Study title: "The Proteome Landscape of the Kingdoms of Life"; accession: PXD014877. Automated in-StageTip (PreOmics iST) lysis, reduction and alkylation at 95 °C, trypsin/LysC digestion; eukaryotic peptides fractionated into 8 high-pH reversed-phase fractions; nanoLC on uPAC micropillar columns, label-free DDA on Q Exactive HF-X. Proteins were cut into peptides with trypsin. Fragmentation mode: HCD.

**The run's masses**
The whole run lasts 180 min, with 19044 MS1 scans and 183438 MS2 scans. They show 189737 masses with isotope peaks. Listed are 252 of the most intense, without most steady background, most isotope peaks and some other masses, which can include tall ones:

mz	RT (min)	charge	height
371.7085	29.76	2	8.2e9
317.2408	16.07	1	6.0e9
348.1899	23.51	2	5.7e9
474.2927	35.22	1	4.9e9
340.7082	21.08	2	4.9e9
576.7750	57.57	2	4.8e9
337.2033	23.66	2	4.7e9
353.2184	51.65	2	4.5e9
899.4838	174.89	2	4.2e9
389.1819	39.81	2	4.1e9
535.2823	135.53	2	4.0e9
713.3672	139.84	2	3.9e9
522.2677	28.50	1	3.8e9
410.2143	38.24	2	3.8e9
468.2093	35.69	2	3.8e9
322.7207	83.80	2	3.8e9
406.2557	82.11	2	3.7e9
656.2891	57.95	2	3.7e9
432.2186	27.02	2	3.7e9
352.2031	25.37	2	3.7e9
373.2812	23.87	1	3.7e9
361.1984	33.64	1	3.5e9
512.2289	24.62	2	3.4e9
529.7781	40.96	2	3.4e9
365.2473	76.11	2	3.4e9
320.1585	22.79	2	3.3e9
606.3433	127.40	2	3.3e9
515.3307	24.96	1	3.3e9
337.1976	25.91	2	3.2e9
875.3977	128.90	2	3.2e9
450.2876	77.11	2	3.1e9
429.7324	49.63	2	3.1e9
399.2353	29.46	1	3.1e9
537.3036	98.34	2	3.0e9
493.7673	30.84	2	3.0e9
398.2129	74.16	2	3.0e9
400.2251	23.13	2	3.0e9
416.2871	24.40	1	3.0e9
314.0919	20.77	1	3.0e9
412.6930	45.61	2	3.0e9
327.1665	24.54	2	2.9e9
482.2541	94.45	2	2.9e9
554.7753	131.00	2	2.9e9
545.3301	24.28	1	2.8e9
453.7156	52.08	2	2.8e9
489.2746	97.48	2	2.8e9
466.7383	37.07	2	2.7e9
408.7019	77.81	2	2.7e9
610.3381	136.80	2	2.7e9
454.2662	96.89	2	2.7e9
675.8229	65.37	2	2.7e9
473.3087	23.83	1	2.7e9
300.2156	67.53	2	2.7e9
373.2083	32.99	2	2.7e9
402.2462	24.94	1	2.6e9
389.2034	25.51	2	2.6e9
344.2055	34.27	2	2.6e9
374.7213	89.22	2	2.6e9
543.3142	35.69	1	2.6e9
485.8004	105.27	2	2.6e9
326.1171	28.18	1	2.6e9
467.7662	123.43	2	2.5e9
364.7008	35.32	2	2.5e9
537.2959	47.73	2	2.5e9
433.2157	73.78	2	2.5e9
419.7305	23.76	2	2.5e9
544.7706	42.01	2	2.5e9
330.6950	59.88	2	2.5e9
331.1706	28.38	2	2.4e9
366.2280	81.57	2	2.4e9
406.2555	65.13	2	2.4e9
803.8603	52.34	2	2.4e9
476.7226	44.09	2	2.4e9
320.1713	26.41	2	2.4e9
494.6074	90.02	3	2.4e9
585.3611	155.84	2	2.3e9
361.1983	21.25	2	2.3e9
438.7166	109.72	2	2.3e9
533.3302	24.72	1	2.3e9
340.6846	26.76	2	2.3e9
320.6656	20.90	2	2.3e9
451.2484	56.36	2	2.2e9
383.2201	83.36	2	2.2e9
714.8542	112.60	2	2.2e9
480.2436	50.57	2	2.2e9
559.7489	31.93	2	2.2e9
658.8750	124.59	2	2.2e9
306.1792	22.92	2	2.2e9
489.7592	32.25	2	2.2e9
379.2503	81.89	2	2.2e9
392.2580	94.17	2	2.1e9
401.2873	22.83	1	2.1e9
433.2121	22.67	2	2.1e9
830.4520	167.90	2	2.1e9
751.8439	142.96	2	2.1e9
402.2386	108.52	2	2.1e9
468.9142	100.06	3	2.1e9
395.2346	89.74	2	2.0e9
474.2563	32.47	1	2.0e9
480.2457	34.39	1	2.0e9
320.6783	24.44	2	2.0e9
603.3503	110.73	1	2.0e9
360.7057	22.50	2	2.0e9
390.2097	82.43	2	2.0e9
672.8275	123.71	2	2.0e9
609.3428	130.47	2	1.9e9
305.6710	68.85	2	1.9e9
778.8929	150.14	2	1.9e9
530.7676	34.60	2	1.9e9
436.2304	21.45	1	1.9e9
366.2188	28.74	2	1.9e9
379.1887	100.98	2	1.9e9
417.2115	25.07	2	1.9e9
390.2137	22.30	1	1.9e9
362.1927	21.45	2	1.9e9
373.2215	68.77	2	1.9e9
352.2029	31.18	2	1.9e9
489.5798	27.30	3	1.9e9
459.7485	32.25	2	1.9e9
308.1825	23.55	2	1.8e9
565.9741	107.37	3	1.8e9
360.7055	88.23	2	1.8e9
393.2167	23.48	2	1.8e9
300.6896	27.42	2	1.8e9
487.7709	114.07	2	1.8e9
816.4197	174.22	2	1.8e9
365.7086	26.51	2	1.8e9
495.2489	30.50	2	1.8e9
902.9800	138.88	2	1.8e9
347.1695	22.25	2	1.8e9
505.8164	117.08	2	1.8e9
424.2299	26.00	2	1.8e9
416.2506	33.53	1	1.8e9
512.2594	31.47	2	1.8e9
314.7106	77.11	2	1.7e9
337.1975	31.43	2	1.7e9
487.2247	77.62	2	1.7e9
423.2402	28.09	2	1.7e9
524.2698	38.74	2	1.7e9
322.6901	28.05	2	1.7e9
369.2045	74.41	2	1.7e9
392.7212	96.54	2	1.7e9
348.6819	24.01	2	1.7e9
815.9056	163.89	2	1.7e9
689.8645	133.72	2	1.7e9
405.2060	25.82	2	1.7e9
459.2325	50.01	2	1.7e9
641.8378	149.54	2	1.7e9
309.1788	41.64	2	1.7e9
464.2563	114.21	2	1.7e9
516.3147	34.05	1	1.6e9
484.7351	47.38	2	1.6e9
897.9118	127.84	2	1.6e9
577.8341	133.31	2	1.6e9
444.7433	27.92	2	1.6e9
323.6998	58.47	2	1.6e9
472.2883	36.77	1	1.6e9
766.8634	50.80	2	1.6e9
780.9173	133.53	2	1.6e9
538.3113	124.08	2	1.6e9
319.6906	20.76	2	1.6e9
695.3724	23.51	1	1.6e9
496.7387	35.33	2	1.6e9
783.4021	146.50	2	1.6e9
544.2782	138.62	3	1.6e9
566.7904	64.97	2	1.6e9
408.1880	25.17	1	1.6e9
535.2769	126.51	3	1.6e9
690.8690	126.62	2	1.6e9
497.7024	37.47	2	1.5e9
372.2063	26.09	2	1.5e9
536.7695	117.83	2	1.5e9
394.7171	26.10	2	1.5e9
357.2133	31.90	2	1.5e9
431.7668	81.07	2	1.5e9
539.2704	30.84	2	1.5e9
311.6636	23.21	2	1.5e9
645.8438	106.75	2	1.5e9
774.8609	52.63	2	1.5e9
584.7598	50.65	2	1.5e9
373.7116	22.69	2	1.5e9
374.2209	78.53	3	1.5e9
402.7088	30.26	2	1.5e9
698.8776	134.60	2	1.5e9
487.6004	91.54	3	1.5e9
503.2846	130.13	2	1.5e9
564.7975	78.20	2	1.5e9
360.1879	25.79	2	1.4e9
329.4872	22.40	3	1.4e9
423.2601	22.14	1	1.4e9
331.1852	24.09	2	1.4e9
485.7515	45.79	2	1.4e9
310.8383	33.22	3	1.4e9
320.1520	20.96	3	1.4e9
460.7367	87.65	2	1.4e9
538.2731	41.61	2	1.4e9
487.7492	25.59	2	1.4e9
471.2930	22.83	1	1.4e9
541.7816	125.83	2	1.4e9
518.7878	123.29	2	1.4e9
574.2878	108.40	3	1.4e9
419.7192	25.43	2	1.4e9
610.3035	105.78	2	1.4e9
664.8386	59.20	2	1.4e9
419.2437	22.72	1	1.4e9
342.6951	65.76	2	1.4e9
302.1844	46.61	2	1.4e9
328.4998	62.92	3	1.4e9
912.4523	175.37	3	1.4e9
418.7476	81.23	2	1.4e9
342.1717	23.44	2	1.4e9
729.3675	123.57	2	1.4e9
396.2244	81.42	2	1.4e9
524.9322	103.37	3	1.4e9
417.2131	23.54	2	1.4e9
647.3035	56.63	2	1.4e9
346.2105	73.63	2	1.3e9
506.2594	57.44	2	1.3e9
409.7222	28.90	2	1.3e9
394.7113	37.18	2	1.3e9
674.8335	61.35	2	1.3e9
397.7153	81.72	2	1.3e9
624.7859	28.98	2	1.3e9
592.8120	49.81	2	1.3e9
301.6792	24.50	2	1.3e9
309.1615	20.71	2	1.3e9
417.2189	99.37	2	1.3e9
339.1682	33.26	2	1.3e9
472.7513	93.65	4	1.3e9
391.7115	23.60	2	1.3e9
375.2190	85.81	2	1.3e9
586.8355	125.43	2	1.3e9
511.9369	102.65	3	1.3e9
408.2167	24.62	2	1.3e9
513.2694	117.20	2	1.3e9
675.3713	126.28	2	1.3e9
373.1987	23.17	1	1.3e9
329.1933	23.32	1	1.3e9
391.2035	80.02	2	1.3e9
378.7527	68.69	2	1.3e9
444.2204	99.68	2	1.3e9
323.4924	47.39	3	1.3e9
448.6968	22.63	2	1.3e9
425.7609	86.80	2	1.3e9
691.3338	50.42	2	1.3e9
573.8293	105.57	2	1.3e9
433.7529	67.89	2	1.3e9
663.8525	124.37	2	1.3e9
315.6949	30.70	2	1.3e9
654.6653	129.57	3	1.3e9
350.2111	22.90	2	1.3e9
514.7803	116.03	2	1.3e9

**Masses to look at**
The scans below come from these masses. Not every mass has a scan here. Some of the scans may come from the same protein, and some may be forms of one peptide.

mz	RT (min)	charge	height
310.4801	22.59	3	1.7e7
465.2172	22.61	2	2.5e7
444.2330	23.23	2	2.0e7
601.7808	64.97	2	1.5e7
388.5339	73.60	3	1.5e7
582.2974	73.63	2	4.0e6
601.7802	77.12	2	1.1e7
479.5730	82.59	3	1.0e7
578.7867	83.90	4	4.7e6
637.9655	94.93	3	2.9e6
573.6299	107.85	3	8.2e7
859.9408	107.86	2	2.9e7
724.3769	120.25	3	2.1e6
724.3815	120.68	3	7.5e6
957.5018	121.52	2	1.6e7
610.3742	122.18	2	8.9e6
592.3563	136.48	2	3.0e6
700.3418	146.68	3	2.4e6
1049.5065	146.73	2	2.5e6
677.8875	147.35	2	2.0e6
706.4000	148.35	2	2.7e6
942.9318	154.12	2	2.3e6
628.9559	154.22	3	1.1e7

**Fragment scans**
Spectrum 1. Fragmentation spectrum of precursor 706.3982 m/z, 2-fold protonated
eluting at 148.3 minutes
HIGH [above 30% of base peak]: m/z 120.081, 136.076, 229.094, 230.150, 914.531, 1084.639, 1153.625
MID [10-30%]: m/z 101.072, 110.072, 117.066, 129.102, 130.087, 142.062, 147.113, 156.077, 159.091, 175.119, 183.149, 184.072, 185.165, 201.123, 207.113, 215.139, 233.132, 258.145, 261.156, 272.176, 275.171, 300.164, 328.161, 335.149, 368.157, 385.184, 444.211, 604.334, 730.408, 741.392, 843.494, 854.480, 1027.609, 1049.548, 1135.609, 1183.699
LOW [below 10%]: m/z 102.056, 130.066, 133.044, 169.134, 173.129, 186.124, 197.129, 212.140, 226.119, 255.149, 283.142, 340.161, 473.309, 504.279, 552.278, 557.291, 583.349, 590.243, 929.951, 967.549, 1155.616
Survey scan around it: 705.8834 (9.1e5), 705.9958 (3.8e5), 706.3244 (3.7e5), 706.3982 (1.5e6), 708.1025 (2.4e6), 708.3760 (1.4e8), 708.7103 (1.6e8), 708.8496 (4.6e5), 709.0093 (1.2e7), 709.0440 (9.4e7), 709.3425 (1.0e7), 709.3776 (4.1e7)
Hits: {"[+57.0215]-GNVGLALQELVNK": "65%", "none of these": "35%"}
Protein: Complex I assembly factor ACAD9, mitochondrial (RCJMB04_20f2, Q5ZJ68), if the peptide is right
Marked peaks: 229.094 b2, 1084.639 y10, 914.531 y8, 147.113 y1, 368.157 b4-NH3, 261.156 y2, 843.494 y7, 129.102 y1-H2O, 328.161 b3, 101.072 immonium Q, 385.184 b4, 730.408 y6, 1183.699 y11, 130.087 y1-NH3, 300.164 a3, 1027.609 y9, 102.056 immonium E, 473.309 y4, 583.349 y11-H2O^2, 552.278 b6-NH3

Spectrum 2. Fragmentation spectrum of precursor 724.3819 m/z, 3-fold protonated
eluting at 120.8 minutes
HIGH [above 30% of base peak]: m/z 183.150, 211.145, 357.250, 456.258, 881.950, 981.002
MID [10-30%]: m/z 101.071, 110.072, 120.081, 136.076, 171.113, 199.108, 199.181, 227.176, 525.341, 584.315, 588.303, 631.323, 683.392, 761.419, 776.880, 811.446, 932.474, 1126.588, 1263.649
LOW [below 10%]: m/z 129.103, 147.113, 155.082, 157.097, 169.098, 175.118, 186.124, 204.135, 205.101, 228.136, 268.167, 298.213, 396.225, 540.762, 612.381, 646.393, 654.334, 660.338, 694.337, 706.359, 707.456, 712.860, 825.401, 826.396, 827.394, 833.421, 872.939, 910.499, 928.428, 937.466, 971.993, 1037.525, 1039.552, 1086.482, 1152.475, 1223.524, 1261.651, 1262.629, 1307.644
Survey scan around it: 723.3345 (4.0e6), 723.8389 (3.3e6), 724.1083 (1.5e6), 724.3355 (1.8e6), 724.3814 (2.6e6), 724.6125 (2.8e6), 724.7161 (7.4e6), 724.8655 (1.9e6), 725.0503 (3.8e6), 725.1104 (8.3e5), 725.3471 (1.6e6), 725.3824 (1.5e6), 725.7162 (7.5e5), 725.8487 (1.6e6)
Hits: {"PLPTPIGTMHSEVQVQPPSR": "99%"}
Protein: non-specific serine/threonine protein kinase (CSNK1G2, A0A8V1A675)
Marked peaks: 183.150 a2, 881.950 y16^2, 456.258 y4, 981.002 y18^2, 211.145 b2, 171.113 int(IG), 199.108 int(PT), 631.323 b12^2, 584.315 y5, 1126.588 y10, 776.880 y14^2, 1263.649 y11, 811.446 y7, 932.474 y17^2, 101.071 immonium Q, 110.072 immonium H, 683.392 y6, 971.993 y18-H2O^2, 872.939 y16-H2O^2, 833.421 y15^2, 175.118 y1, 228.136 int(VQ), 910.499 y8, 654.334 y18^3, 268.167 int(PIG), 1039.552 y9

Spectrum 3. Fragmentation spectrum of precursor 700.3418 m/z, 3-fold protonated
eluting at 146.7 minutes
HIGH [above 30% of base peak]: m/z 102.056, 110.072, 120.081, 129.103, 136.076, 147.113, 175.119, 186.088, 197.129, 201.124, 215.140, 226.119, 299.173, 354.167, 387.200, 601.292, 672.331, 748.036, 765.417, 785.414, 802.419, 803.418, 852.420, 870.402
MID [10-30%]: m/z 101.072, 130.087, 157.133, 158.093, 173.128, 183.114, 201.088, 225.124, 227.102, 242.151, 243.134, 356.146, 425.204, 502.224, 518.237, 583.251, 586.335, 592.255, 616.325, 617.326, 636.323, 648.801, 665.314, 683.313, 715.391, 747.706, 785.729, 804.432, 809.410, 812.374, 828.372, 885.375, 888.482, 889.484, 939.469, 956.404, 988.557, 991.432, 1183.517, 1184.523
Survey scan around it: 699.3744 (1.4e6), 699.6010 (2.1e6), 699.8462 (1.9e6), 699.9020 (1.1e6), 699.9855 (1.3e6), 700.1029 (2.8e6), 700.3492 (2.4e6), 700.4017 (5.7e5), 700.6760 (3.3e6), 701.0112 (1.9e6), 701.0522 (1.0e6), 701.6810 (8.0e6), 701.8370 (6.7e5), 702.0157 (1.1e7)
Hits: {"QLGNAEGIPQVYYFGPC[+57.0215]GK as its M+1 isotope": "85%", "none of these": "15%"}
Protein: non-specific serine/threonine protein kinase (CSNK1G2, A0A8V1A675)
Marked peaks: 120.081 immonium F, 136.076 immonium Y, 102.056 immonium E, 299.173 b3, 147.113 y1, 129.103 y1-H2O, 225.124 b2-NH3, 665.314 y6, 828.372 y7, 518.237 y5, 101.072 a1, 991.432 y8, 130.087 y1-NH3, 242.151 b2

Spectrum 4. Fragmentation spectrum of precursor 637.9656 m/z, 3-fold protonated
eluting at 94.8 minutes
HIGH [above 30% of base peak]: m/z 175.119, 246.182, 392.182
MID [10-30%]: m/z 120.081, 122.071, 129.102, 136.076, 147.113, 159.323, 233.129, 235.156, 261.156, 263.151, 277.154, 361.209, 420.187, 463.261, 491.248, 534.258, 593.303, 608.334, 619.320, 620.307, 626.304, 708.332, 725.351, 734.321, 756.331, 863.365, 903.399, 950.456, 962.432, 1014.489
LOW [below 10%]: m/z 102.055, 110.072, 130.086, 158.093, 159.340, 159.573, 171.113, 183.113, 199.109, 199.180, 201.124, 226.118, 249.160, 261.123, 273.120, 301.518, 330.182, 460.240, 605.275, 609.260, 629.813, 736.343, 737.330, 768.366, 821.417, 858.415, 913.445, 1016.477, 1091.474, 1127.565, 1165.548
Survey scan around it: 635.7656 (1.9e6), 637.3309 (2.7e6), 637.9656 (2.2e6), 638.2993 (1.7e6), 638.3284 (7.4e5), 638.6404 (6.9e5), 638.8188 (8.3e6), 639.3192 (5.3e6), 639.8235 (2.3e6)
Hits: unassigned

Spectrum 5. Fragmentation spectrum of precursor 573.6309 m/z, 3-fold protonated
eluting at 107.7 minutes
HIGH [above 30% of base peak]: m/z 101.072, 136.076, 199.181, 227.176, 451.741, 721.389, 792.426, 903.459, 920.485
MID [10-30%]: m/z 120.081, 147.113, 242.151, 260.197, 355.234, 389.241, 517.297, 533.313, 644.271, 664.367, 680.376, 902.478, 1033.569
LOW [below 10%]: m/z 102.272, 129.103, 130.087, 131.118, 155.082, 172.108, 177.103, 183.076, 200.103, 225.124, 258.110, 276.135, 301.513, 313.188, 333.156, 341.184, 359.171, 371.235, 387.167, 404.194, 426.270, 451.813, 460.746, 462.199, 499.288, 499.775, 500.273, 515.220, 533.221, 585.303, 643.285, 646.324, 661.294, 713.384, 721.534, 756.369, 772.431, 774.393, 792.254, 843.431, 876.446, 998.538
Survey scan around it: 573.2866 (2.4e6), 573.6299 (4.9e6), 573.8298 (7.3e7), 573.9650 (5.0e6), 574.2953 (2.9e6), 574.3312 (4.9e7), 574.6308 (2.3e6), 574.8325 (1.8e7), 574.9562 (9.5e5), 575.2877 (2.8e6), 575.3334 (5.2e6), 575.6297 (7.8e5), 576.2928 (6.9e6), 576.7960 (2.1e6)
Hits: {"KLEENVYYFGTTVR": "90%"}
Protein: Complex I assembly factor ACAD9, mitochondrial (RCJMB04_20f2, Q5ZJ68)
Marked peaks: 136.076 immonium Y, 120.081 immonium F, 680.376 y6, 533.313 y5, 500.273 b4, 713.384 b6, 843.431 y7, 371.235 b3, 876.446 b7
Looks chimeric with: LLQAGFQELK (2+, m/z 573.83): 147.113 y1, 227.176 b2, 260.197 y2, 355.234 b3, 389.241 y3, 426.270 b4, 517.297 y4, 664.367 y5, 721.389 y6, 792.426 y7, 920.485 y8, 1033.569 y9

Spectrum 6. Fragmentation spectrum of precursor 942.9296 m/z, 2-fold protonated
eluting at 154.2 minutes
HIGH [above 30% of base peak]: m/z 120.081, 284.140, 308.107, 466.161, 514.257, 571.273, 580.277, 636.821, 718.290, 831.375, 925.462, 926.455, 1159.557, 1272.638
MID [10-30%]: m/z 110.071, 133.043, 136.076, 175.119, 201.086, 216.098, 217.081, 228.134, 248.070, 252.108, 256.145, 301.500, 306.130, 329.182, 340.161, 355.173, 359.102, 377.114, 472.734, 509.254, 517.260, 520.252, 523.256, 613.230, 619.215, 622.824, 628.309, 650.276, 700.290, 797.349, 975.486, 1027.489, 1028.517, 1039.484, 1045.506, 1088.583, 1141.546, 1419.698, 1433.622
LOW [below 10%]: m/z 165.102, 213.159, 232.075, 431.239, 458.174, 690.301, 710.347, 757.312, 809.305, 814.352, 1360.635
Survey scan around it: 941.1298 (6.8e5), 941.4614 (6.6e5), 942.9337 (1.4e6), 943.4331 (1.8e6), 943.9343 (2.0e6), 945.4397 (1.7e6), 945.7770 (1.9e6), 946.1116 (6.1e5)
Hits: {"NHDHDVLLTNIFC[+57.0215]SEA": "99%"}
Protein: Complex I assembly factor ACAD9, mitochondrial (RCJMB04_20f2, Q5ZJ68)
Marked peaks: 580.277 b10^2, 831.375 b7, 636.821 b11^2, 571.273 b10-H2O^2, 926.455 b8-H2O, 718.290 b6, 1272.638 b11, 1159.557 b10, 514.257 b9-H2O^2, 308.107 int(FC[+57.0215]), 120.081 immonium F, 466.161 y4, 1419.698 b12, 1045.506 b9, 248.070 int(C[+57.0215]S), 619.215 b5, 377.114 int(C[+57.0215]SE), 133.043 immonium C(cam), 472.734 b8^2, 1027.489 b9-H2O, 523.256 b9^2, 217.081 int(SE), 329.182 int(LTN), 359.102 int(C[+57.0215]SE-H2O), 201.086 y2-H2O, 110.071 immonium H, 613.230 y5, 228.134 int(NI), 1141.546 b10-H2O, 252.108 b2, 216.098 int(TN), 628.309 b11-NH3^2, 306.130 y3, 710.347 b12^2, 213.159 int(VL), 814.352 b7-NH3

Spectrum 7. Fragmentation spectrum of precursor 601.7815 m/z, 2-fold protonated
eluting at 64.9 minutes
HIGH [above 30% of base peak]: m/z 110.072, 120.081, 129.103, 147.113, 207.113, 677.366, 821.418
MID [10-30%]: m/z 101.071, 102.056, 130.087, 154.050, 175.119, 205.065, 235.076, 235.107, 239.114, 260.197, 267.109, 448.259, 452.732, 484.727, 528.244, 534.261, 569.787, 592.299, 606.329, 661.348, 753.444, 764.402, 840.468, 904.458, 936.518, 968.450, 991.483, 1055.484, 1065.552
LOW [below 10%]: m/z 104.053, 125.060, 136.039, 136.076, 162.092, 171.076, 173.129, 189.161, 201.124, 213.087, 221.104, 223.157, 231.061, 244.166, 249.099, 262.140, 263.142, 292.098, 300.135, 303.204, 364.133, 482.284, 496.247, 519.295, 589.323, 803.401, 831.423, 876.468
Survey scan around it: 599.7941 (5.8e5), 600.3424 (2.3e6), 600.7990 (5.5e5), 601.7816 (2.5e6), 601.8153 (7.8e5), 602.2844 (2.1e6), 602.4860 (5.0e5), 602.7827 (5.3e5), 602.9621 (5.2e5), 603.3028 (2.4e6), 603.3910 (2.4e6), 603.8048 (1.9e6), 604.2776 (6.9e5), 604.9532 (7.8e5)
Hits: {"FSM[+15.9949]GSASAGMIK": "99%"}
Protein: Complex I assembly factor ACAD9, mitochondrial (RCJMB04_20f2, Q5ZJ68)
Marked peaks: 821.418 y9, 120.081 immonium F, 147.113 y1, 129.103 y1-H2O, 207.113 a2, 677.366 y7, 764.402 y8, 606.329 y6, 130.087 y1-NH3, 260.197 y2, 904.458 y10-CH4SO, 968.450 y10, 452.732 y10-CH4SO^2, 235.107 b2, 205.065 int(M[+15.9949]G), 448.259 y4, 235.076 int(SM[+15.9949]), 484.727 y10^2, 1055.484 y11, 528.244 y11^2, 991.483 y11-CH4SO, 519.295 y5, 496.247 y11-CH4SO^2, 104.053 immonium M, 364.133 b3-H2O, 803.401 y9-H2O, 292.098 int(SM[+15.9949]G)

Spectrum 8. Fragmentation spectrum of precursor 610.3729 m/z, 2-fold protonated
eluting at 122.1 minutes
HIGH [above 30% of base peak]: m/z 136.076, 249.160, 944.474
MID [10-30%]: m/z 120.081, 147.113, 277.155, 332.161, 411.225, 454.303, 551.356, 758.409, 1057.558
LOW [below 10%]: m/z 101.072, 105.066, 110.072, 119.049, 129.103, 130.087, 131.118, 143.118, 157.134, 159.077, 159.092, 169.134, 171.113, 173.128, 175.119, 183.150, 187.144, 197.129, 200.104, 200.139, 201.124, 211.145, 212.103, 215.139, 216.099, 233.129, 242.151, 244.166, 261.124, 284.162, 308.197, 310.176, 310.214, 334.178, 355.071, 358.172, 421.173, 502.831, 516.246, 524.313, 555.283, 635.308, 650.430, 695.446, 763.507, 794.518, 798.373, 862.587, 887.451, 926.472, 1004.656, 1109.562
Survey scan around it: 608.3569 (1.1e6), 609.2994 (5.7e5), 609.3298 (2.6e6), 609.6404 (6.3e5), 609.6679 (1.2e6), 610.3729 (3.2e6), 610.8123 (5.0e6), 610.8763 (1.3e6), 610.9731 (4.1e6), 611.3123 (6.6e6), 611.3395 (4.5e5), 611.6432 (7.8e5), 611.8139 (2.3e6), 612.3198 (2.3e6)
Hits: {"ASAQVLVPPIPK": "90%"}
Protein: Family with sequence similarity 78 member A (FAM78A, A0A8V1AFB3)
Marked peaks: 551.356 y5, 454.303 y4, 147.113 y1, 129.103 y1-H2O, 763.507 y7, 244.166 y2, 130.087 y1-NH3, 101.072 immonium Q, 650.430 y6, 159.077 b2, 358.172 b4, 212.103 b3-H2O

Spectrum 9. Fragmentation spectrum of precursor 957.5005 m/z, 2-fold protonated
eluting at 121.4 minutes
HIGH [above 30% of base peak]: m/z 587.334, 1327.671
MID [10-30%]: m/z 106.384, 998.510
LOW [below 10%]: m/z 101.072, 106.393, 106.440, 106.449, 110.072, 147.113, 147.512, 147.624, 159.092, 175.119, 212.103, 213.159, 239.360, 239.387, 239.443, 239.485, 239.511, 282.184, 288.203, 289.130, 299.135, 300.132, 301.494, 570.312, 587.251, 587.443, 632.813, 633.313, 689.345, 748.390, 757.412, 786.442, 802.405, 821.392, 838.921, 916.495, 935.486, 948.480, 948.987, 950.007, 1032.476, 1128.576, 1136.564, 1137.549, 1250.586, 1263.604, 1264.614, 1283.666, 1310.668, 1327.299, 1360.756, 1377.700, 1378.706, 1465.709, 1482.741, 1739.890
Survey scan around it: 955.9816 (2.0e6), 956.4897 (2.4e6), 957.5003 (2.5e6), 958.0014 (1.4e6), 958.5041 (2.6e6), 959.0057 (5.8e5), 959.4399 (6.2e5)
Hits: not identified

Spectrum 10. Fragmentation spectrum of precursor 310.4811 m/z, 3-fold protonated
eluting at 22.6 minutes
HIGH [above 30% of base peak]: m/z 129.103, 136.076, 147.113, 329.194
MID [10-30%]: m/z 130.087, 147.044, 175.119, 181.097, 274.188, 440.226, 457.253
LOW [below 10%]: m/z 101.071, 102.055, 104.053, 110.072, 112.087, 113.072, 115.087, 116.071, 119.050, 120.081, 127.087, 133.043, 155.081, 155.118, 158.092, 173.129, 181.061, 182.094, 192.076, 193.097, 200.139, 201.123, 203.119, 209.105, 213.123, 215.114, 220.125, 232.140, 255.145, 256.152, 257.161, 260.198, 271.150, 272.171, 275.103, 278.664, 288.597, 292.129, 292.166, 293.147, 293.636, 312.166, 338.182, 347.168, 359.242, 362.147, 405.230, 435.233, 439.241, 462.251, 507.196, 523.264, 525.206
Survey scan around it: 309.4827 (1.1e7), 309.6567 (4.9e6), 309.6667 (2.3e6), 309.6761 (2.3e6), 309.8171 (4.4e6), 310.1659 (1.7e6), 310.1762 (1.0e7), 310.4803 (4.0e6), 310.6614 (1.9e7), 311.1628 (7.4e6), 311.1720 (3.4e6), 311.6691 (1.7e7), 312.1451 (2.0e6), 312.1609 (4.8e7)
Hits: {"AHGN[+0.9840]SGMVR": "95%"}
Protein: Large ribosomal subunit protein eL33 (RPL35A, P18077, Homo sapiens)
Marked peaks: 175.119 y1, 274.188 y2, 110.072 immonium H, 405.230 y3, 104.053 immonium M, 158.092 y1-NH3, 209.105 b2, 525.206 b6, 462.251 y4, 507.196 b6-H2O, 203.119 y3^2, 257.161 y2-NH3, 112.087 immonium R-NH3

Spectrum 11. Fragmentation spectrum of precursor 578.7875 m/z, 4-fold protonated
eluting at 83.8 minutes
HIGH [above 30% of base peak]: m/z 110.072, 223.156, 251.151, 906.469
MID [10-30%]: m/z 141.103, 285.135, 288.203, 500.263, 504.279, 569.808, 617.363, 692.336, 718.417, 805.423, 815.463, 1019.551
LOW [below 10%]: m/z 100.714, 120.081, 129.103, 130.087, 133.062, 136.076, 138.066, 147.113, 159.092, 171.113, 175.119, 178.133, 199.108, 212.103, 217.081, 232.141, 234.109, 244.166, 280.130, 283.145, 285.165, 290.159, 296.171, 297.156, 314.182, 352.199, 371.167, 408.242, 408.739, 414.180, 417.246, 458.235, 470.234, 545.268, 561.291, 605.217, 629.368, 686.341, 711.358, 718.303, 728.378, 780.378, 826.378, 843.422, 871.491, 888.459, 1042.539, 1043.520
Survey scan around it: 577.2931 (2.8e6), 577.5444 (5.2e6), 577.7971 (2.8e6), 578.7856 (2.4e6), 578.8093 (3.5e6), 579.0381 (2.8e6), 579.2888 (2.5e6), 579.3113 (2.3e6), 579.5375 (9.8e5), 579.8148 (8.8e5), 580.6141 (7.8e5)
Hits: {"M[+15.9949]SRGSGAGYDRHITIFSPEGR as its M+2 isotope": "90%"}
Protein: Proteasome subunit alpha type (LOC123084711, A0A3B6HR73, Triticum aestivum) (or a close relative)
Marked peaks: 906.469 y8, 110.072 immonium H, 692.336 y6, 1019.551 y9, 569.808 y10-H2O^2, 805.423 y7, 545.268 y5, 136.076 immonium Y, 352.199 int(HIT), 232.141 y2, 175.119 y1, 120.081 immonium F, 458.235 y4

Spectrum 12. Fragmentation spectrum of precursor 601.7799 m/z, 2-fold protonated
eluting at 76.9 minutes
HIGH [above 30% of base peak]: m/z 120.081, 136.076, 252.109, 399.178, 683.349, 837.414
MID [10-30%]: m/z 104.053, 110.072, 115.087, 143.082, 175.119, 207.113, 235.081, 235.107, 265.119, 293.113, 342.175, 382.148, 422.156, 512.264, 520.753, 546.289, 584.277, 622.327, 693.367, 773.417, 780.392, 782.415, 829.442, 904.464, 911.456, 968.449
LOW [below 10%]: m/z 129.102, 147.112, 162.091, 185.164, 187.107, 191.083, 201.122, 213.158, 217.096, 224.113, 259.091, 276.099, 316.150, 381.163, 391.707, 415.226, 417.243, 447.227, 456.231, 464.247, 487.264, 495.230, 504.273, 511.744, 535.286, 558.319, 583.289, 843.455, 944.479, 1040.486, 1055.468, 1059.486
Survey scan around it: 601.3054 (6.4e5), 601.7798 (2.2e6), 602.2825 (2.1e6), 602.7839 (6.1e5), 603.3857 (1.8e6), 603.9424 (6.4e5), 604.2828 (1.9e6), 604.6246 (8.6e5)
Same precursor as scan 7, but 12 min later. A modification may sit on another residue here, which would move the fragments between the two sites. Shared peaks include scan 7's b2, y1, y10 and y11.
Hits: {"FSMGSASAGM[+15.9949]IK": "99%"}
Protein: Complex I assembly factor ACAD9, mitochondrial (RCJMB04_20f2, Q5ZJ68)
Marked peaks: 120.081 immonium F, 837.414 y9, 104.053 immonium M, 207.113 a2, 773.417 y9-CH4SO, 235.107 b2, 622.327 y6, 780.392 y8, 968.449 y10, 693.367 y7, 447.227 y4-NH3, 147.112 y1, 129.102 y1-H2O, 1055.468 y11, 276.099 int(SMG), 464.247 y4, 558.319 y6-CH4SO, 535.286 y5, 217.096 b2-H2O

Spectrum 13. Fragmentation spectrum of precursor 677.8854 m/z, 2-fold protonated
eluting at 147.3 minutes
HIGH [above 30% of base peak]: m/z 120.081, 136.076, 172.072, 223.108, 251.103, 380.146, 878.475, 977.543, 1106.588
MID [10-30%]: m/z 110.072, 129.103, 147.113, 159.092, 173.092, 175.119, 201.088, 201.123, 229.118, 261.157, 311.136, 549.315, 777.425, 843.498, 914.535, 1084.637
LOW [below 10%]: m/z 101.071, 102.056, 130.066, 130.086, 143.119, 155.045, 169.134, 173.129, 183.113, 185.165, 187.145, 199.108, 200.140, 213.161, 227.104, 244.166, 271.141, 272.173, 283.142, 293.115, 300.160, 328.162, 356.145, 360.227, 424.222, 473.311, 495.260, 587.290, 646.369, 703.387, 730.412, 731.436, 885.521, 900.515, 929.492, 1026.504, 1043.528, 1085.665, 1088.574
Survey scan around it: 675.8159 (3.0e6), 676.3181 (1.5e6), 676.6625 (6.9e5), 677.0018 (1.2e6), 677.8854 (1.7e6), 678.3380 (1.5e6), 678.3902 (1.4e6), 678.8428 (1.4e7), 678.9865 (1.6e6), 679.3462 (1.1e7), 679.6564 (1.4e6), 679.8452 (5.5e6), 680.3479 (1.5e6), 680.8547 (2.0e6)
Hits: {"GNVGLALQELVNK": "98%"}
Protein: Complex I assembly factor ACAD9, mitochondrial (RCJMB04_20f2, Q5ZJ68)
Marked peaks: 977.543 b10-H2O, 172.072 b2, 914.535 y8, 1084.637 y10, 129.103 y1-H2O, 147.113 y1, 843.498 y7, 261.157 y2, 311.136 b4-NH3, 102.056 immonium E, 101.071 immonium Q, 730.412 y6, 130.086 y1-NH3, 495.260 b6-NH3, 360.227 y3, 424.222 b5-NH3, 473.311 y4, 271.141 b3, 328.162 b4, 155.045 b2-NH3
Looks chimeric with: SYEVTVENFLR (2+, m/z 678.84): 175.119 y1, 251.103 b2, 380.146 b3, 549.315 y4, 777.425 y6, 878.475 y7, 1106.588 y9

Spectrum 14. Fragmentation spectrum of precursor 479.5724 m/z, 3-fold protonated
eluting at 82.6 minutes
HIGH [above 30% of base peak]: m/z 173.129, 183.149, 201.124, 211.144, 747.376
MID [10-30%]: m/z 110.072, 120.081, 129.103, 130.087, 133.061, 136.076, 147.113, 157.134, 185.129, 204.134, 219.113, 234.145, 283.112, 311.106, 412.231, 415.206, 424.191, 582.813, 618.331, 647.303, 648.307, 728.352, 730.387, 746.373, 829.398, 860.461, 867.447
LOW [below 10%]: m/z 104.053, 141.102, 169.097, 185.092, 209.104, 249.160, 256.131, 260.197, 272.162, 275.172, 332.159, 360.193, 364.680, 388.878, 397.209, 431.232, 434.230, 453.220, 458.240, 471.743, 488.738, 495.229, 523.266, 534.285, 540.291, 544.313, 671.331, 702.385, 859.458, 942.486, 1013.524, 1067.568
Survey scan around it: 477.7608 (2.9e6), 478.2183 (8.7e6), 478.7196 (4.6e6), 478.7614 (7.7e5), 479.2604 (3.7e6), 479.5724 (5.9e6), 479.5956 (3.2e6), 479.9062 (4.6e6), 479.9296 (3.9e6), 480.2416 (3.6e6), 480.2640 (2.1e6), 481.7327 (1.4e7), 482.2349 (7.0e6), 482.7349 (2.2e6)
Hits: {"M[+15.9949]YIALTGMQHAGK": "99%"}
Protein: Complex I assembly factor ACAD9, mitochondrial (RCJMB04_20f2, Q5ZJ68)
Marked peaks: 147.113 y1, 283.112 a2, 829.398 y8, 129.103 y1-H2O, 136.076 immonium Y, 728.352 y7, 110.072 immonium H, 130.087 y1-NH3, 204.134 y2, 415.206 y8^2, 412.231 y4, 311.106 b2, 424.191 b3, 104.053 immonium M, 275.172 y3, 458.240 p-CH4SO^3, 364.680 y7^2, 540.291 y5, 431.232 b4-CH4SO, 523.266 y5-NH3, 360.193 b3-CH4SO, 671.331 y6, 544.313 b5-CH4SO, 1013.524 y10, 471.743 y9^2, 702.385 b7-CH4SO, 942.486 y9, 495.229 b4
Looks chimeric with: SLAPSIHGHEFIK (3+, m/z 479.26): 201.124 b2, 260.197 y2, 272.162 b3, 730.387 y6, 867.447 y7, 1067.568 y9

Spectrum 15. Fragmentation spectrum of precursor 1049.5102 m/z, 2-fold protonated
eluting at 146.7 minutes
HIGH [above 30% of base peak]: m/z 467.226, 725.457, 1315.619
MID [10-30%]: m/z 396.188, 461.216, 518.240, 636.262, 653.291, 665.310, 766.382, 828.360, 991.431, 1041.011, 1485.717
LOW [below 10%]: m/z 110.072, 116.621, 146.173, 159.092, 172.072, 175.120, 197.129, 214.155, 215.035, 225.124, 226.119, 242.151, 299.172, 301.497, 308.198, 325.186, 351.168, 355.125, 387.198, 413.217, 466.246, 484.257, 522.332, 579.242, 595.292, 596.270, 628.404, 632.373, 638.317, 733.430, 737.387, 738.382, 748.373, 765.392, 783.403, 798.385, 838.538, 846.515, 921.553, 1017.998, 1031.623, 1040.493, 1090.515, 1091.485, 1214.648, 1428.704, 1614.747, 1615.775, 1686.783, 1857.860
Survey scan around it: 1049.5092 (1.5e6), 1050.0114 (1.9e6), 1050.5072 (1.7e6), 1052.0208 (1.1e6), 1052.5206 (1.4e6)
Hits: {"QLGNAEGIPQVYYFGPC[+57.0215]GK": "99%"}
Protein: non-specific serine/threonine protein kinase (CSNK1G2, A0A8V1A675)
Marked peaks: 1315.619 y11, 467.226 b5-NH3, 518.240 y5, 665.310 y6, 991.431 y8, 766.382 b8-NH3, 653.291 b7-NH3, 461.216 y4, 828.360 y7, 1485.717 y13, 1041.011 p-NH3^2, 396.188 b4-NH3, 596.270 b6-NH3, 783.403 b8, 765.392 b8-H2O, 214.155 a2, 1040.493 p-H2O^2, 325.186 int(PQV), 242.151 b2, 1614.747 y14, 1090.515 y9, 798.385 int(PQVYYF), 299.172 b3, 1428.704 y12, 172.072 int(GN), 595.292 b6-H2O, 226.119 int(PQ), 484.257 b5, 466.246 b5-H2O, 413.217 b4, 225.124 b2-NH3

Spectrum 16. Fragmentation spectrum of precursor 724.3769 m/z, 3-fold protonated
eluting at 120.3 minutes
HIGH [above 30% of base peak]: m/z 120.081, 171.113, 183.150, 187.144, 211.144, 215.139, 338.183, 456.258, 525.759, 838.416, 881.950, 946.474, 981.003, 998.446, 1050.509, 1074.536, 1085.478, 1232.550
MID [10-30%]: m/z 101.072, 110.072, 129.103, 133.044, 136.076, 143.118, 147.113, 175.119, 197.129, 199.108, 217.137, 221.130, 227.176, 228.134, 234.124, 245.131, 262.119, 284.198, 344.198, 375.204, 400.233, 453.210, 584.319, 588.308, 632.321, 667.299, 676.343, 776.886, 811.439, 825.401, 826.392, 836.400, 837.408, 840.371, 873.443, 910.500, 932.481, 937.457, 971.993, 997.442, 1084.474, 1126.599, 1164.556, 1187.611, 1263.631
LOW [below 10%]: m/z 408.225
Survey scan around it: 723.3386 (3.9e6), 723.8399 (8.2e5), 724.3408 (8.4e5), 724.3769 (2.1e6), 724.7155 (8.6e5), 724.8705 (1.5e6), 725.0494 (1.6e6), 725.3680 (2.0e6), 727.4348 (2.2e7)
Same precursor as scan 2. Shared peaks include that scan's y7, y8, y10, y11, y14^2, y16^2, y17^2 and y18^2.
Hits: {"PLPTPIGTMHSEVQVQPPSR": "90%"}
Protein: non-specific serine/threonine protein kinase (CSNK1G2, A0A8V1A675)
Marked peaks: 183.150 a2, 881.950 y16^2, 981.003 y18^2, 211.144 b2, 456.258 y4, 946.474 b18-H2O^2, 175.119 y1, 584.319 y5, 932.481 y17^2, 1126.599 y10, 1263.631 y11, 776.886 y14^2, 101.072 immonium Q, 873.443 y16-NH3^2, 910.500 y8, 811.439 y7, 110.072 immonium H, 453.210 int(HSEV), 971.993 y18-H2O^2, 632.321 y11^2

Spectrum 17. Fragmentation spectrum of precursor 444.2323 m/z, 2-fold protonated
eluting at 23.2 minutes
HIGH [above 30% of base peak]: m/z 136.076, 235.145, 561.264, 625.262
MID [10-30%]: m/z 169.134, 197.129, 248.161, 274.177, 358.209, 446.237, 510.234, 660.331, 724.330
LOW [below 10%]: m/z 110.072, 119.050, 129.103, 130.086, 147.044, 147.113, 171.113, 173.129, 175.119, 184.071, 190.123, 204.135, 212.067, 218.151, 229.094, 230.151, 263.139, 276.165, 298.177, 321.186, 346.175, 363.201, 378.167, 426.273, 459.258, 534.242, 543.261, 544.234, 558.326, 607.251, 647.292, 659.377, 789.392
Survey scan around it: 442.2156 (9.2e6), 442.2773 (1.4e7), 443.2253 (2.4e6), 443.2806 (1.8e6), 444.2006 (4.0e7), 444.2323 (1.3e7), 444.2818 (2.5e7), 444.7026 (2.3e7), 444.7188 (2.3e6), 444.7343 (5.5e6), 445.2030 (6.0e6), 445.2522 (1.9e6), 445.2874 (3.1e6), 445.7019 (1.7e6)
Hits: {"NNTVTPGGK": "90%"}
Protein: Large ribosomal subunit protein eL33 (RPL35A, P18077, Homo sapiens)
Marked peaks: 724.330 b8-NH3, 358.209 y4, 129.103 y1-H2O, 459.258 y5, 147.113 y1, 229.094 b2, 659.377 y7, 130.086 y1-NH3, 558.326 y6, 204.135 y2, 212.067 b2-NH3, 321.186 y7-H2O^2

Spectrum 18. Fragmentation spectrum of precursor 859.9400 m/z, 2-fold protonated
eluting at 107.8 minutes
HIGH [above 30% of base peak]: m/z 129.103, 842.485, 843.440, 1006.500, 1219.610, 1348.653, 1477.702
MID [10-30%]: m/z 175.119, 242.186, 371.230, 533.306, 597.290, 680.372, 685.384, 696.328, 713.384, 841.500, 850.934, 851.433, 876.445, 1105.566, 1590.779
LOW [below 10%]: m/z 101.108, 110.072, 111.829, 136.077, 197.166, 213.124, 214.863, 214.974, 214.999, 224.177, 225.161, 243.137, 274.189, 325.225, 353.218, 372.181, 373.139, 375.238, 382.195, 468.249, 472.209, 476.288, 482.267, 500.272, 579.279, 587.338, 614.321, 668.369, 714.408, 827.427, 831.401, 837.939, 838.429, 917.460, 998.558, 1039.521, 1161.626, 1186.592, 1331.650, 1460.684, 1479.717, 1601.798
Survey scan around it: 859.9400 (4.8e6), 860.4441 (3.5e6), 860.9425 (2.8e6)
The same neutral mass as scan 5, in a different charge state and at about the same time. Recurring here: that scan's b3, b4, b6, b7, y5, y6 and y7.
Hits: {"KLEENVYYFGTTVR": "99%"}
Protein: Complex I assembly factor ACAD9, mitochondrial (RCJMB04_20f2, Q5ZJ68)
Marked peaks: 1006.500 y8, 1477.702 y12, 843.440 y7, 1219.610 y10, 1348.653 y11, 1590.779 y13, 1105.566 y9, 851.433 p-NH3^2, 680.372 y6, 175.119 y1, 533.306 y5, 713.384 b6, 597.290 b5-NH3, 850.934 p-H2O^2, 371.230 b3, 242.186 b2, 685.384 a6, 876.445 b7, 500.272 b4, 101.108 a1, 353.218 b3-H2O, 224.177 b2-H2O, 1186.592 b9, 482.267 b4-H2O, 1039.521 b8, 375.238 y3, 614.321 b5, 225.161 b2-NH3, 1460.684 y12-NH3, 243.137 int(LE), 136.077 immonium Y, 274.189 y2, 476.288 y4

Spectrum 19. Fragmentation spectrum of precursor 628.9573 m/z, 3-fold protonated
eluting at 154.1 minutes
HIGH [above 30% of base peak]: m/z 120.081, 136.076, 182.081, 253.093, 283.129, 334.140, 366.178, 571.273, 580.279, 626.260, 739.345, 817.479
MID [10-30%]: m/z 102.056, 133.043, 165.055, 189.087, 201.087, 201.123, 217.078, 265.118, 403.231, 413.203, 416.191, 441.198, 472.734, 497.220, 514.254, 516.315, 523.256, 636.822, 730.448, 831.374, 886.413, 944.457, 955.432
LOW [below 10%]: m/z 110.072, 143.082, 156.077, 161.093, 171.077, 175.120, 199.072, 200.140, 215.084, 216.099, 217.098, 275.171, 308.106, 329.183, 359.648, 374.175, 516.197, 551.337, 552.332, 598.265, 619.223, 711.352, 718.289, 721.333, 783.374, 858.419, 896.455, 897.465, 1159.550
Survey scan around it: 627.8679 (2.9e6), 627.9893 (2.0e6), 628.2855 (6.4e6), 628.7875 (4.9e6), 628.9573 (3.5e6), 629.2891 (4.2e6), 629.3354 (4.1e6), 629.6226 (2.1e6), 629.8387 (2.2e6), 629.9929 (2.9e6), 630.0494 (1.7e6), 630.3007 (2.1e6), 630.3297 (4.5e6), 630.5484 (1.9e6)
The same neutral mass as scan 6, in a different charge state and at about the same time. The peaks in common include scan 6's b5, b6, b7, b8^2, b9^2, b10, b10^2 and b11^2.
Hits: {"NHDHDVLLTNIFC[+57.0215]SEA": "80%", "none of these": "20%"}
Protein: Complex I assembly factor ACAD9, mitochondrial (RCJMB04_20f2, Q5ZJ68), if the peptide is right
Marked peaks: 120.081 immonium F, 580.279 b10^2, 571.273 b10-H2O^2, 514.254 b9-H2O^2, 201.087 y2-H2O, 636.822 b11^2, 472.734 b8^2, 831.374 b7, 523.256 b9^2, 416.191 b7^2, 944.457 b8, 102.056 immonium E, 133.043 immonium C(cam), 110.072 immonium H, 718.289 b6, 359.648 b6^2, 1159.550 b10, 329.183 int(LTN), 619.223 b5

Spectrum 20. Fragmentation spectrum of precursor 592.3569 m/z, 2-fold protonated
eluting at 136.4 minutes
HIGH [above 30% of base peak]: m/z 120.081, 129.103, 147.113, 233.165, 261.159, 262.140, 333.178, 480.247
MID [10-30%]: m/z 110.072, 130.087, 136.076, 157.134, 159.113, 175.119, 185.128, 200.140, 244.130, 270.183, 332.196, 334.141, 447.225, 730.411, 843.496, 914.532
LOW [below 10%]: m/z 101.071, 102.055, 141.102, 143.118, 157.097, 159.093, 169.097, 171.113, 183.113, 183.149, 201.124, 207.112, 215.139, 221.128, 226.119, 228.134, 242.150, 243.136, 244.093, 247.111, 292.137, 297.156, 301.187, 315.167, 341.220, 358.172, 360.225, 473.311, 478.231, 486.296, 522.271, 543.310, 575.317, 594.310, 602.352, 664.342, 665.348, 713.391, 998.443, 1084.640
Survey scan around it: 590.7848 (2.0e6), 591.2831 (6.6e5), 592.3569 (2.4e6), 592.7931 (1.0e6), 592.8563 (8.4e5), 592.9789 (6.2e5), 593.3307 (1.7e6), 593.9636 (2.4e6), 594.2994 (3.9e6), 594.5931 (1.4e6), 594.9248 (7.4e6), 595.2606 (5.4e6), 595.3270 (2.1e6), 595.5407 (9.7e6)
Relative to scan 13, this peptide measures about 171.06 Da lighter. The peaks in common include scan 13's y1, y2, y3, y4, y6, y7, y8 and y10.
Hits: {"VGLALQELVNK": "99%"}
Protein: Complex I assembly factor ACAD9, mitochondrial (RCJMB04_20f2, Q5ZJ68)
Marked peaks: 261.159 y2, 147.113 y1, 129.103 a2, 914.532 y8, 843.496 y7, 730.411 y6, 130.087 y1-NH3, 270.183 b3, 244.130 y2-NH3, 242.150 int(GLA), 1084.640 y10, 602.352 y5, 157.097 b2, 713.391 y6-NH3, 341.220 b4, 102.055 immonium E, 360.225 y3, 101.071 immonium Q, 473.311 y4

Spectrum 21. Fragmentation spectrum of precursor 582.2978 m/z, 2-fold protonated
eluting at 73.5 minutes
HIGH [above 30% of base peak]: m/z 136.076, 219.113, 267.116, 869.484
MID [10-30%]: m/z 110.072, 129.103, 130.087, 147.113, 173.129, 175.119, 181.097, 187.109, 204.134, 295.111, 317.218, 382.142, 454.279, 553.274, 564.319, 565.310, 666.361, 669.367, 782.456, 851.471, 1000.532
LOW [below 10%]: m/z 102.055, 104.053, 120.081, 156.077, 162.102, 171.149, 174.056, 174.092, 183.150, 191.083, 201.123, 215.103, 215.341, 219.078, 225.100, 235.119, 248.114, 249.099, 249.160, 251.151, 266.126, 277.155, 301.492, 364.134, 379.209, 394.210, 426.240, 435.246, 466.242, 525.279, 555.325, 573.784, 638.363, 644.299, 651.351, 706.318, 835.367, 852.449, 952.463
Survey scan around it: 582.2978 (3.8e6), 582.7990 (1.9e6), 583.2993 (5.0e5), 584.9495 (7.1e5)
Hits: {"YMSINTHLGK": "99%"}
Protein: non-specific serine/threonine protein kinase (CSNK1G2, A0A8V1A675) (or a close relative)
Marked peaks: 267.116 a2, 136.076 immonium Y, 869.484 y8, 669.367 y6, 382.142 b3, 110.072 immonium H, 129.103 y1-H2O, 317.218 y3, 295.111 b2, 1000.532 y9, 782.456 y7, 147.113 y1, 204.134 y2, 187.109 y2-NH3, 454.279 y4, 173.129 int(SI-CO), 851.471 y8-H2O, 130.087 y1-NH3, 104.053 immonium M, 555.325 y5, 364.134 b3-H2O, 466.242 int(INTH), 435.246 y8^2, 201.123 int(SI), 251.151 int(HL), 573.784 p-NH3^2, 852.449 y8-NH3, 219.078 int(MS), 651.351 y6-H2O, 191.083 int(MS-CO), 426.240 y8-H2O^2

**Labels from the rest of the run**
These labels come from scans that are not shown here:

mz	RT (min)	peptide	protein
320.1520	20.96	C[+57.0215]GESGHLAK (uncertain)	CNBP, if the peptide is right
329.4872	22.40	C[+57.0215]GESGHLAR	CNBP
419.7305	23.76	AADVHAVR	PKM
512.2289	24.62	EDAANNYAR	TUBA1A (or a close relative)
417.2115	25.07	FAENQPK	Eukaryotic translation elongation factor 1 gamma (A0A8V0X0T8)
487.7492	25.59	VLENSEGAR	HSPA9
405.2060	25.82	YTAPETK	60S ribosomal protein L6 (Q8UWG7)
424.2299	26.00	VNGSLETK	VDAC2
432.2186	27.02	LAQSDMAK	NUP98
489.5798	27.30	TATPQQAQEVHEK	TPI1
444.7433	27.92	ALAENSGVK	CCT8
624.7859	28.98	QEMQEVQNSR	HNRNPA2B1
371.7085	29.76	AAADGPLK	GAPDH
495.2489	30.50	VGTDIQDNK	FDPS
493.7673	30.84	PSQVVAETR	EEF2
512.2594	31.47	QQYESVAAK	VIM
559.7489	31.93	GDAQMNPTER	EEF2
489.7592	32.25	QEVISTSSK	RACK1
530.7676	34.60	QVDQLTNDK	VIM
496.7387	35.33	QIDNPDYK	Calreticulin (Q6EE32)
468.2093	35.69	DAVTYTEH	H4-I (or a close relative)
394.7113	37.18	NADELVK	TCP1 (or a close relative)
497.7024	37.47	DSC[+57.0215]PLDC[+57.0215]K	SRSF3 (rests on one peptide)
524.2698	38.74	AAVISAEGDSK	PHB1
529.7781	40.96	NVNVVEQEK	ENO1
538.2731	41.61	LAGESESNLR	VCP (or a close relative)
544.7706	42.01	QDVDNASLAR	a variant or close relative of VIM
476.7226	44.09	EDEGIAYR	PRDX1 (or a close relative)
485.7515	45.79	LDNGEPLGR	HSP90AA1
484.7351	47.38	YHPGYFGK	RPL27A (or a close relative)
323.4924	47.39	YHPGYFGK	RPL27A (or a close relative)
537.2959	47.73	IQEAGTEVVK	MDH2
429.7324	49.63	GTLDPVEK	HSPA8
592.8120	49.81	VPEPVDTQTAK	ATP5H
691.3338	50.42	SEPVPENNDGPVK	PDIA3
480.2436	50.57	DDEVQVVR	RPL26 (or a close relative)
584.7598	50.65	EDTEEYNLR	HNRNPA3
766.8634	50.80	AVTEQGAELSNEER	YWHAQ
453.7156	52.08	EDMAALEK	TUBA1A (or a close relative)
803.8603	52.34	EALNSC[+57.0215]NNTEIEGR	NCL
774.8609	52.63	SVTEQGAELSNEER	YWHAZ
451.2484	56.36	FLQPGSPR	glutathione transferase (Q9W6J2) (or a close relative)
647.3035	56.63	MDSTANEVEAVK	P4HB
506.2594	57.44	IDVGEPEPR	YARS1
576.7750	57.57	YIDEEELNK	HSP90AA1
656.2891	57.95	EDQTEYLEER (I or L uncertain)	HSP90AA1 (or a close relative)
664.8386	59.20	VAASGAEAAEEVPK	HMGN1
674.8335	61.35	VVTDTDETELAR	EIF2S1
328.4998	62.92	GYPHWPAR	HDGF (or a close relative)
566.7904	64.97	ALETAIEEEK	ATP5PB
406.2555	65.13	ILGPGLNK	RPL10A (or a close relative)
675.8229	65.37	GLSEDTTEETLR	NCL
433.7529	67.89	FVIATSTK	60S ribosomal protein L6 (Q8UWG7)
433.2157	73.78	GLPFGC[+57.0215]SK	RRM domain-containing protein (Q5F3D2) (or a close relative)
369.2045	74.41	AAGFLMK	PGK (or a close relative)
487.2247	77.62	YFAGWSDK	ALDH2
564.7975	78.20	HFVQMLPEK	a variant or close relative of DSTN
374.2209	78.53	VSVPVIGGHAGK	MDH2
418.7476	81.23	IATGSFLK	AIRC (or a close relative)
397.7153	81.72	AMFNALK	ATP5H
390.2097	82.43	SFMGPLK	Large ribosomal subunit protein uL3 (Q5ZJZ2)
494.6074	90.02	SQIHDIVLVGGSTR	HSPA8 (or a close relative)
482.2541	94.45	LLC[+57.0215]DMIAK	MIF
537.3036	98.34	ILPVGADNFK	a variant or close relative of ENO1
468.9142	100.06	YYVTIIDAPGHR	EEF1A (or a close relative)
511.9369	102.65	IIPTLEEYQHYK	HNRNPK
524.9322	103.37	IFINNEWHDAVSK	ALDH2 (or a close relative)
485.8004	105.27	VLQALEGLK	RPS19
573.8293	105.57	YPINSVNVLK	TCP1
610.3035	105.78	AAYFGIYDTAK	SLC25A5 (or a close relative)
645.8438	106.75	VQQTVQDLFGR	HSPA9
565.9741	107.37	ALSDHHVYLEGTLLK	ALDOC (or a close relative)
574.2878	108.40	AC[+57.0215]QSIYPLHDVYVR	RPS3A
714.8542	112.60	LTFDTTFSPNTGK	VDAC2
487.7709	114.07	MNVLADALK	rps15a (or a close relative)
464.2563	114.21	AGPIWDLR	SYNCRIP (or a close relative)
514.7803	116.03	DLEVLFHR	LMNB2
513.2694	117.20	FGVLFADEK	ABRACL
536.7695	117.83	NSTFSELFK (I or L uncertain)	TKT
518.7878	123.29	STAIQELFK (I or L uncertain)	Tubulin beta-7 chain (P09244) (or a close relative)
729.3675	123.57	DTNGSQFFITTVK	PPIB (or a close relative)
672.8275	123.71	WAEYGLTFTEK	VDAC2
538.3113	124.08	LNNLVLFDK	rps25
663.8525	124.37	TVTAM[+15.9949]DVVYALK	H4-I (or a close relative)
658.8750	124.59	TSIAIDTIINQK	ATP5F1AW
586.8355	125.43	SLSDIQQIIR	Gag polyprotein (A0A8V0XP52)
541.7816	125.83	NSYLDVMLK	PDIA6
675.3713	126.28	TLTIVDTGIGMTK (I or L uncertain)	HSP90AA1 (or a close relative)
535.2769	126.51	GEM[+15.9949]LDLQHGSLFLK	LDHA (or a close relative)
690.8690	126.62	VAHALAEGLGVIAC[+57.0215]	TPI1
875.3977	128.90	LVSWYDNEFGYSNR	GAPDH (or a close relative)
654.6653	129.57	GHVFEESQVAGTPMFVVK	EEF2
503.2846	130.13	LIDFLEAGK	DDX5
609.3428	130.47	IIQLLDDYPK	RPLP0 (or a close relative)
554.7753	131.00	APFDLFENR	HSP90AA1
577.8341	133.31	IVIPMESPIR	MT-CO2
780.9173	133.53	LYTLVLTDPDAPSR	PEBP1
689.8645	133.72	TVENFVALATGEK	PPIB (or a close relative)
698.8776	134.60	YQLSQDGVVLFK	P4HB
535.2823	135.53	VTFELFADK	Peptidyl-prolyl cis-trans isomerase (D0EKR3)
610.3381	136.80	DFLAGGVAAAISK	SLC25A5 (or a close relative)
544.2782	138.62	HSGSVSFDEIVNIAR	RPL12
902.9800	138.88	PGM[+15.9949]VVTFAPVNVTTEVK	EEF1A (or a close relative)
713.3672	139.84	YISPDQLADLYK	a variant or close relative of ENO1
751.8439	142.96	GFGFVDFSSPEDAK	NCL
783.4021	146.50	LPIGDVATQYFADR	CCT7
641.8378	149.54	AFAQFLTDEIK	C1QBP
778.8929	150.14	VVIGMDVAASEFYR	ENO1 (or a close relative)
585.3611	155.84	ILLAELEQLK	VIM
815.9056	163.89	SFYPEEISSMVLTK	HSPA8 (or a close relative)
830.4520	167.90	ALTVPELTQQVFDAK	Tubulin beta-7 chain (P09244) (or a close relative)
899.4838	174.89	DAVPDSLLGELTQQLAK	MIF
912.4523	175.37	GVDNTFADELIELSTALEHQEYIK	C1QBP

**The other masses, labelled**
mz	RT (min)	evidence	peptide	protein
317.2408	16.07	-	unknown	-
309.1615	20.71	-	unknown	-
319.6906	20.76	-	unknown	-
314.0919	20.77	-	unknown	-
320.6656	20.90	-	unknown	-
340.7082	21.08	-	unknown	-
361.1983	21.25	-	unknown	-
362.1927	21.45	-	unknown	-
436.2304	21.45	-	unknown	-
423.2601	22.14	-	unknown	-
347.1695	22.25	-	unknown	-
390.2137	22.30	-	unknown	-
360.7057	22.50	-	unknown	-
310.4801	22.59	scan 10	AHGN[+0.9840]SGMVR	RPL35A
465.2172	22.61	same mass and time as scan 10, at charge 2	AHGN[+0.9840]SGMVR	RPL35A
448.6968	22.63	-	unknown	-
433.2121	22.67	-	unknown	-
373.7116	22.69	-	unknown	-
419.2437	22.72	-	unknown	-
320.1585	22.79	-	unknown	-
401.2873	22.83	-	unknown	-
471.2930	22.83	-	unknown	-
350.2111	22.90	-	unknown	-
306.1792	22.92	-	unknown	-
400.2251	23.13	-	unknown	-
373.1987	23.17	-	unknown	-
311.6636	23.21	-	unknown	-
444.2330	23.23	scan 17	NNTVTPGGK	RPL35A
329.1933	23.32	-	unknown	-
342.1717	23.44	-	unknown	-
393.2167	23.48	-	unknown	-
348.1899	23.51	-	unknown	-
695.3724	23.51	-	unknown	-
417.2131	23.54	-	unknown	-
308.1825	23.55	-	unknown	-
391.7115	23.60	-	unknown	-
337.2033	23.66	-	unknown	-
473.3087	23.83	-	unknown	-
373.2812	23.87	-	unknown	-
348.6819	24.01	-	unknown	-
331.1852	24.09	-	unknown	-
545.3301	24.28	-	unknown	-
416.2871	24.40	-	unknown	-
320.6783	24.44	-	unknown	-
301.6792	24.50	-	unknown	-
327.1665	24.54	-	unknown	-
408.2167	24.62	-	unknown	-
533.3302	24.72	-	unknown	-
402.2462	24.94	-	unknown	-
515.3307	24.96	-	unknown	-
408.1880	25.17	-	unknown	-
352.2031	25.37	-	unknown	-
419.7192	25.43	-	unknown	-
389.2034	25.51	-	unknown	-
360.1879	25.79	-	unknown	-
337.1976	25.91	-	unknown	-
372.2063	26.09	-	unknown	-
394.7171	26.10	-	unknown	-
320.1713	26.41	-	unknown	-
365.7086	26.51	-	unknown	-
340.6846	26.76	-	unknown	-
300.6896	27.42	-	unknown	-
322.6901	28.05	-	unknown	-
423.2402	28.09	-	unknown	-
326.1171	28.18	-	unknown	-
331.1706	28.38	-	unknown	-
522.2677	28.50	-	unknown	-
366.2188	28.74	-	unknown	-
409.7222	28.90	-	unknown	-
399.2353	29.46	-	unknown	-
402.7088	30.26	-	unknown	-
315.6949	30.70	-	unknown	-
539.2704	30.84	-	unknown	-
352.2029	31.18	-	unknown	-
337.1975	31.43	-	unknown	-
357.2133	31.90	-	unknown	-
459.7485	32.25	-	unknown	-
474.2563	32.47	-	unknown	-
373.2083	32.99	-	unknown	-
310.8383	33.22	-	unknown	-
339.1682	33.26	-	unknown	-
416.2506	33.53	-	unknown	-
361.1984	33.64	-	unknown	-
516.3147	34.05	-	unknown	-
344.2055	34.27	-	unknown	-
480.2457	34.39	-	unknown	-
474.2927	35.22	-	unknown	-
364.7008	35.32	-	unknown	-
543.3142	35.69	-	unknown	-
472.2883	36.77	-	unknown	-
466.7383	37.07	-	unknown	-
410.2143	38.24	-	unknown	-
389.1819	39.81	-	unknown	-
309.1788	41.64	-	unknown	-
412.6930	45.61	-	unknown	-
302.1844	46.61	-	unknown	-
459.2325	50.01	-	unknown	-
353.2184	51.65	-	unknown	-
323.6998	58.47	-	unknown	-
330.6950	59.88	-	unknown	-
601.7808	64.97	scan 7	FSM[+15.9949]GSASAGMIK	Complex I assembly factor ACAD9, mitochondrial (Q5ZJ68)
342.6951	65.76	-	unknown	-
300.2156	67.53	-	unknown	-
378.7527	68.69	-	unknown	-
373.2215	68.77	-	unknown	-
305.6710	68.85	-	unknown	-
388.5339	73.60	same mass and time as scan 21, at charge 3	YMSINTHLGK	CSNK1G2 (or a close relative)
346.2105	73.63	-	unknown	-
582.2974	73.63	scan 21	YMSINTHLGK	CSNK1G2 (or a close relative)
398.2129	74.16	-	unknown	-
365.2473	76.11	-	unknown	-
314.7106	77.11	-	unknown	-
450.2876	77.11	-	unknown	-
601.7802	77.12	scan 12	FSMGSASAGM[+15.9949]IK	Complex I assembly factor ACAD9, mitochondrial (Q5ZJ68)
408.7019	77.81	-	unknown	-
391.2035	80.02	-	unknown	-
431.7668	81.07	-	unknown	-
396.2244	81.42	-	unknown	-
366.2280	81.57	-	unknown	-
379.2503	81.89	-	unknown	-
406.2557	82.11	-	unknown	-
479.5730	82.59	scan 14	M[+15.9949]YIALTGMQHAGK	Complex I assembly factor ACAD9, mitochondrial (Q5ZJ68)
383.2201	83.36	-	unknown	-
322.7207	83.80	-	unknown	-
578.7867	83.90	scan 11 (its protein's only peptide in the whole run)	M[+15.9949]SRGSGAGYDRHITIFSPEGR as its M+2 isotope	Proteasome subunit alpha type (A0A3B6HR73) (or a close relative) (rests on one peptide)
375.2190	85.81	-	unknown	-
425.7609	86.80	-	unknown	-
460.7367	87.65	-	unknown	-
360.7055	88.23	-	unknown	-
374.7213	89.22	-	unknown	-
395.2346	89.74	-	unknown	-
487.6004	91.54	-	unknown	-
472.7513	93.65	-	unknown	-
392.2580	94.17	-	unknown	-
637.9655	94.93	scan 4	unknown	-
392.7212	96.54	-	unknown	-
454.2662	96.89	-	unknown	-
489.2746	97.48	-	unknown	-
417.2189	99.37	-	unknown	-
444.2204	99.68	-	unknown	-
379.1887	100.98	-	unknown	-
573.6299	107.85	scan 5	KLEENVYYFGTTVR	Complex I assembly factor ACAD9, mitochondrial (Q5ZJ68)
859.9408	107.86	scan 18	KLEENVYYFGTTVR	Complex I assembly factor ACAD9, mitochondrial (Q5ZJ68)
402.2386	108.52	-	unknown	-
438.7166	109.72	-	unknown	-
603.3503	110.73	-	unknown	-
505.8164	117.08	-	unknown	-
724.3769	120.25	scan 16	PLPTPIGTMHSEVQVQPPSR	CSNK1G2
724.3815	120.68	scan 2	PLPTPIGTMHSEVQVQPPSR	CSNK1G2
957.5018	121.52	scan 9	unknown	-
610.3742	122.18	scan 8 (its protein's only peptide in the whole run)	ASAQVLVPPIPK	FAM78A (rests on one peptide)
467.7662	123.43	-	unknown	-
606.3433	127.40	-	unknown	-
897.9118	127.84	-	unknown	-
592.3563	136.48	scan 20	VGLALQELVNK	Complex I assembly factor ACAD9, mitochondrial (Q5ZJ68)
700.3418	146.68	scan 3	QLGNAEGIPQVYYFGPC[+57.0215]GK as its M+1 isotope	CSNK1G2
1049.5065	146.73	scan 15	QLGNAEGIPQVYYFGPC[+57.0215]GK	CSNK1G2
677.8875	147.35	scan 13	GNVGLALQELVNK	Complex I assembly factor ACAD9, mitochondrial (Q5ZJ68)
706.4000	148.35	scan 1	[+57.0215]-GNVGLALQELVNK (uncertain)	Complex I assembly factor ACAD9, mitochondrial (Q5ZJ68), if the peptide is right
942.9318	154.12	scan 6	NHDHDVLLTNIFC[+57.0215]SEA	Complex I assembly factor ACAD9, mitochondrial (Q5ZJ68)
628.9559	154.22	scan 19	NHDHDVLLTNIFC[+57.0215]SEA (uncertain)	Complex I assembly factor ACAD9, mitochondrial (Q5ZJ68), if the peptide is right
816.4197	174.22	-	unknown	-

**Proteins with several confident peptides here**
- Scans 2, 3, 15, 16 and 21: 3 peptides of non-specific serine/threonine protein kinase (CSNK1G2, A0A8V1A675). These scans cover residues 95-113, 218-227 and 333-352 of its 450 residues. 1 of the peptides could also come from a close relative.
- Scans 5, 6, 7, 12, 13, 14, 18 and 20: 6 peptides of Complex I assembly factor ACAD9, mitochondrial (RCJMB04_20f2, Q5ZJ68). These scans cover residues 297-308, 426-438, 450-462, 493-506 and 553-568 of its 614 residues. Scans 1 and 19 may belong here too.
- Scans 10 and 17: 2 peptides of Large ribosomal subunit protein eL33 (RPL35A, P18077, Homo sapiens). These scans cover residues 55-63 and 77-85 of its 110 residues.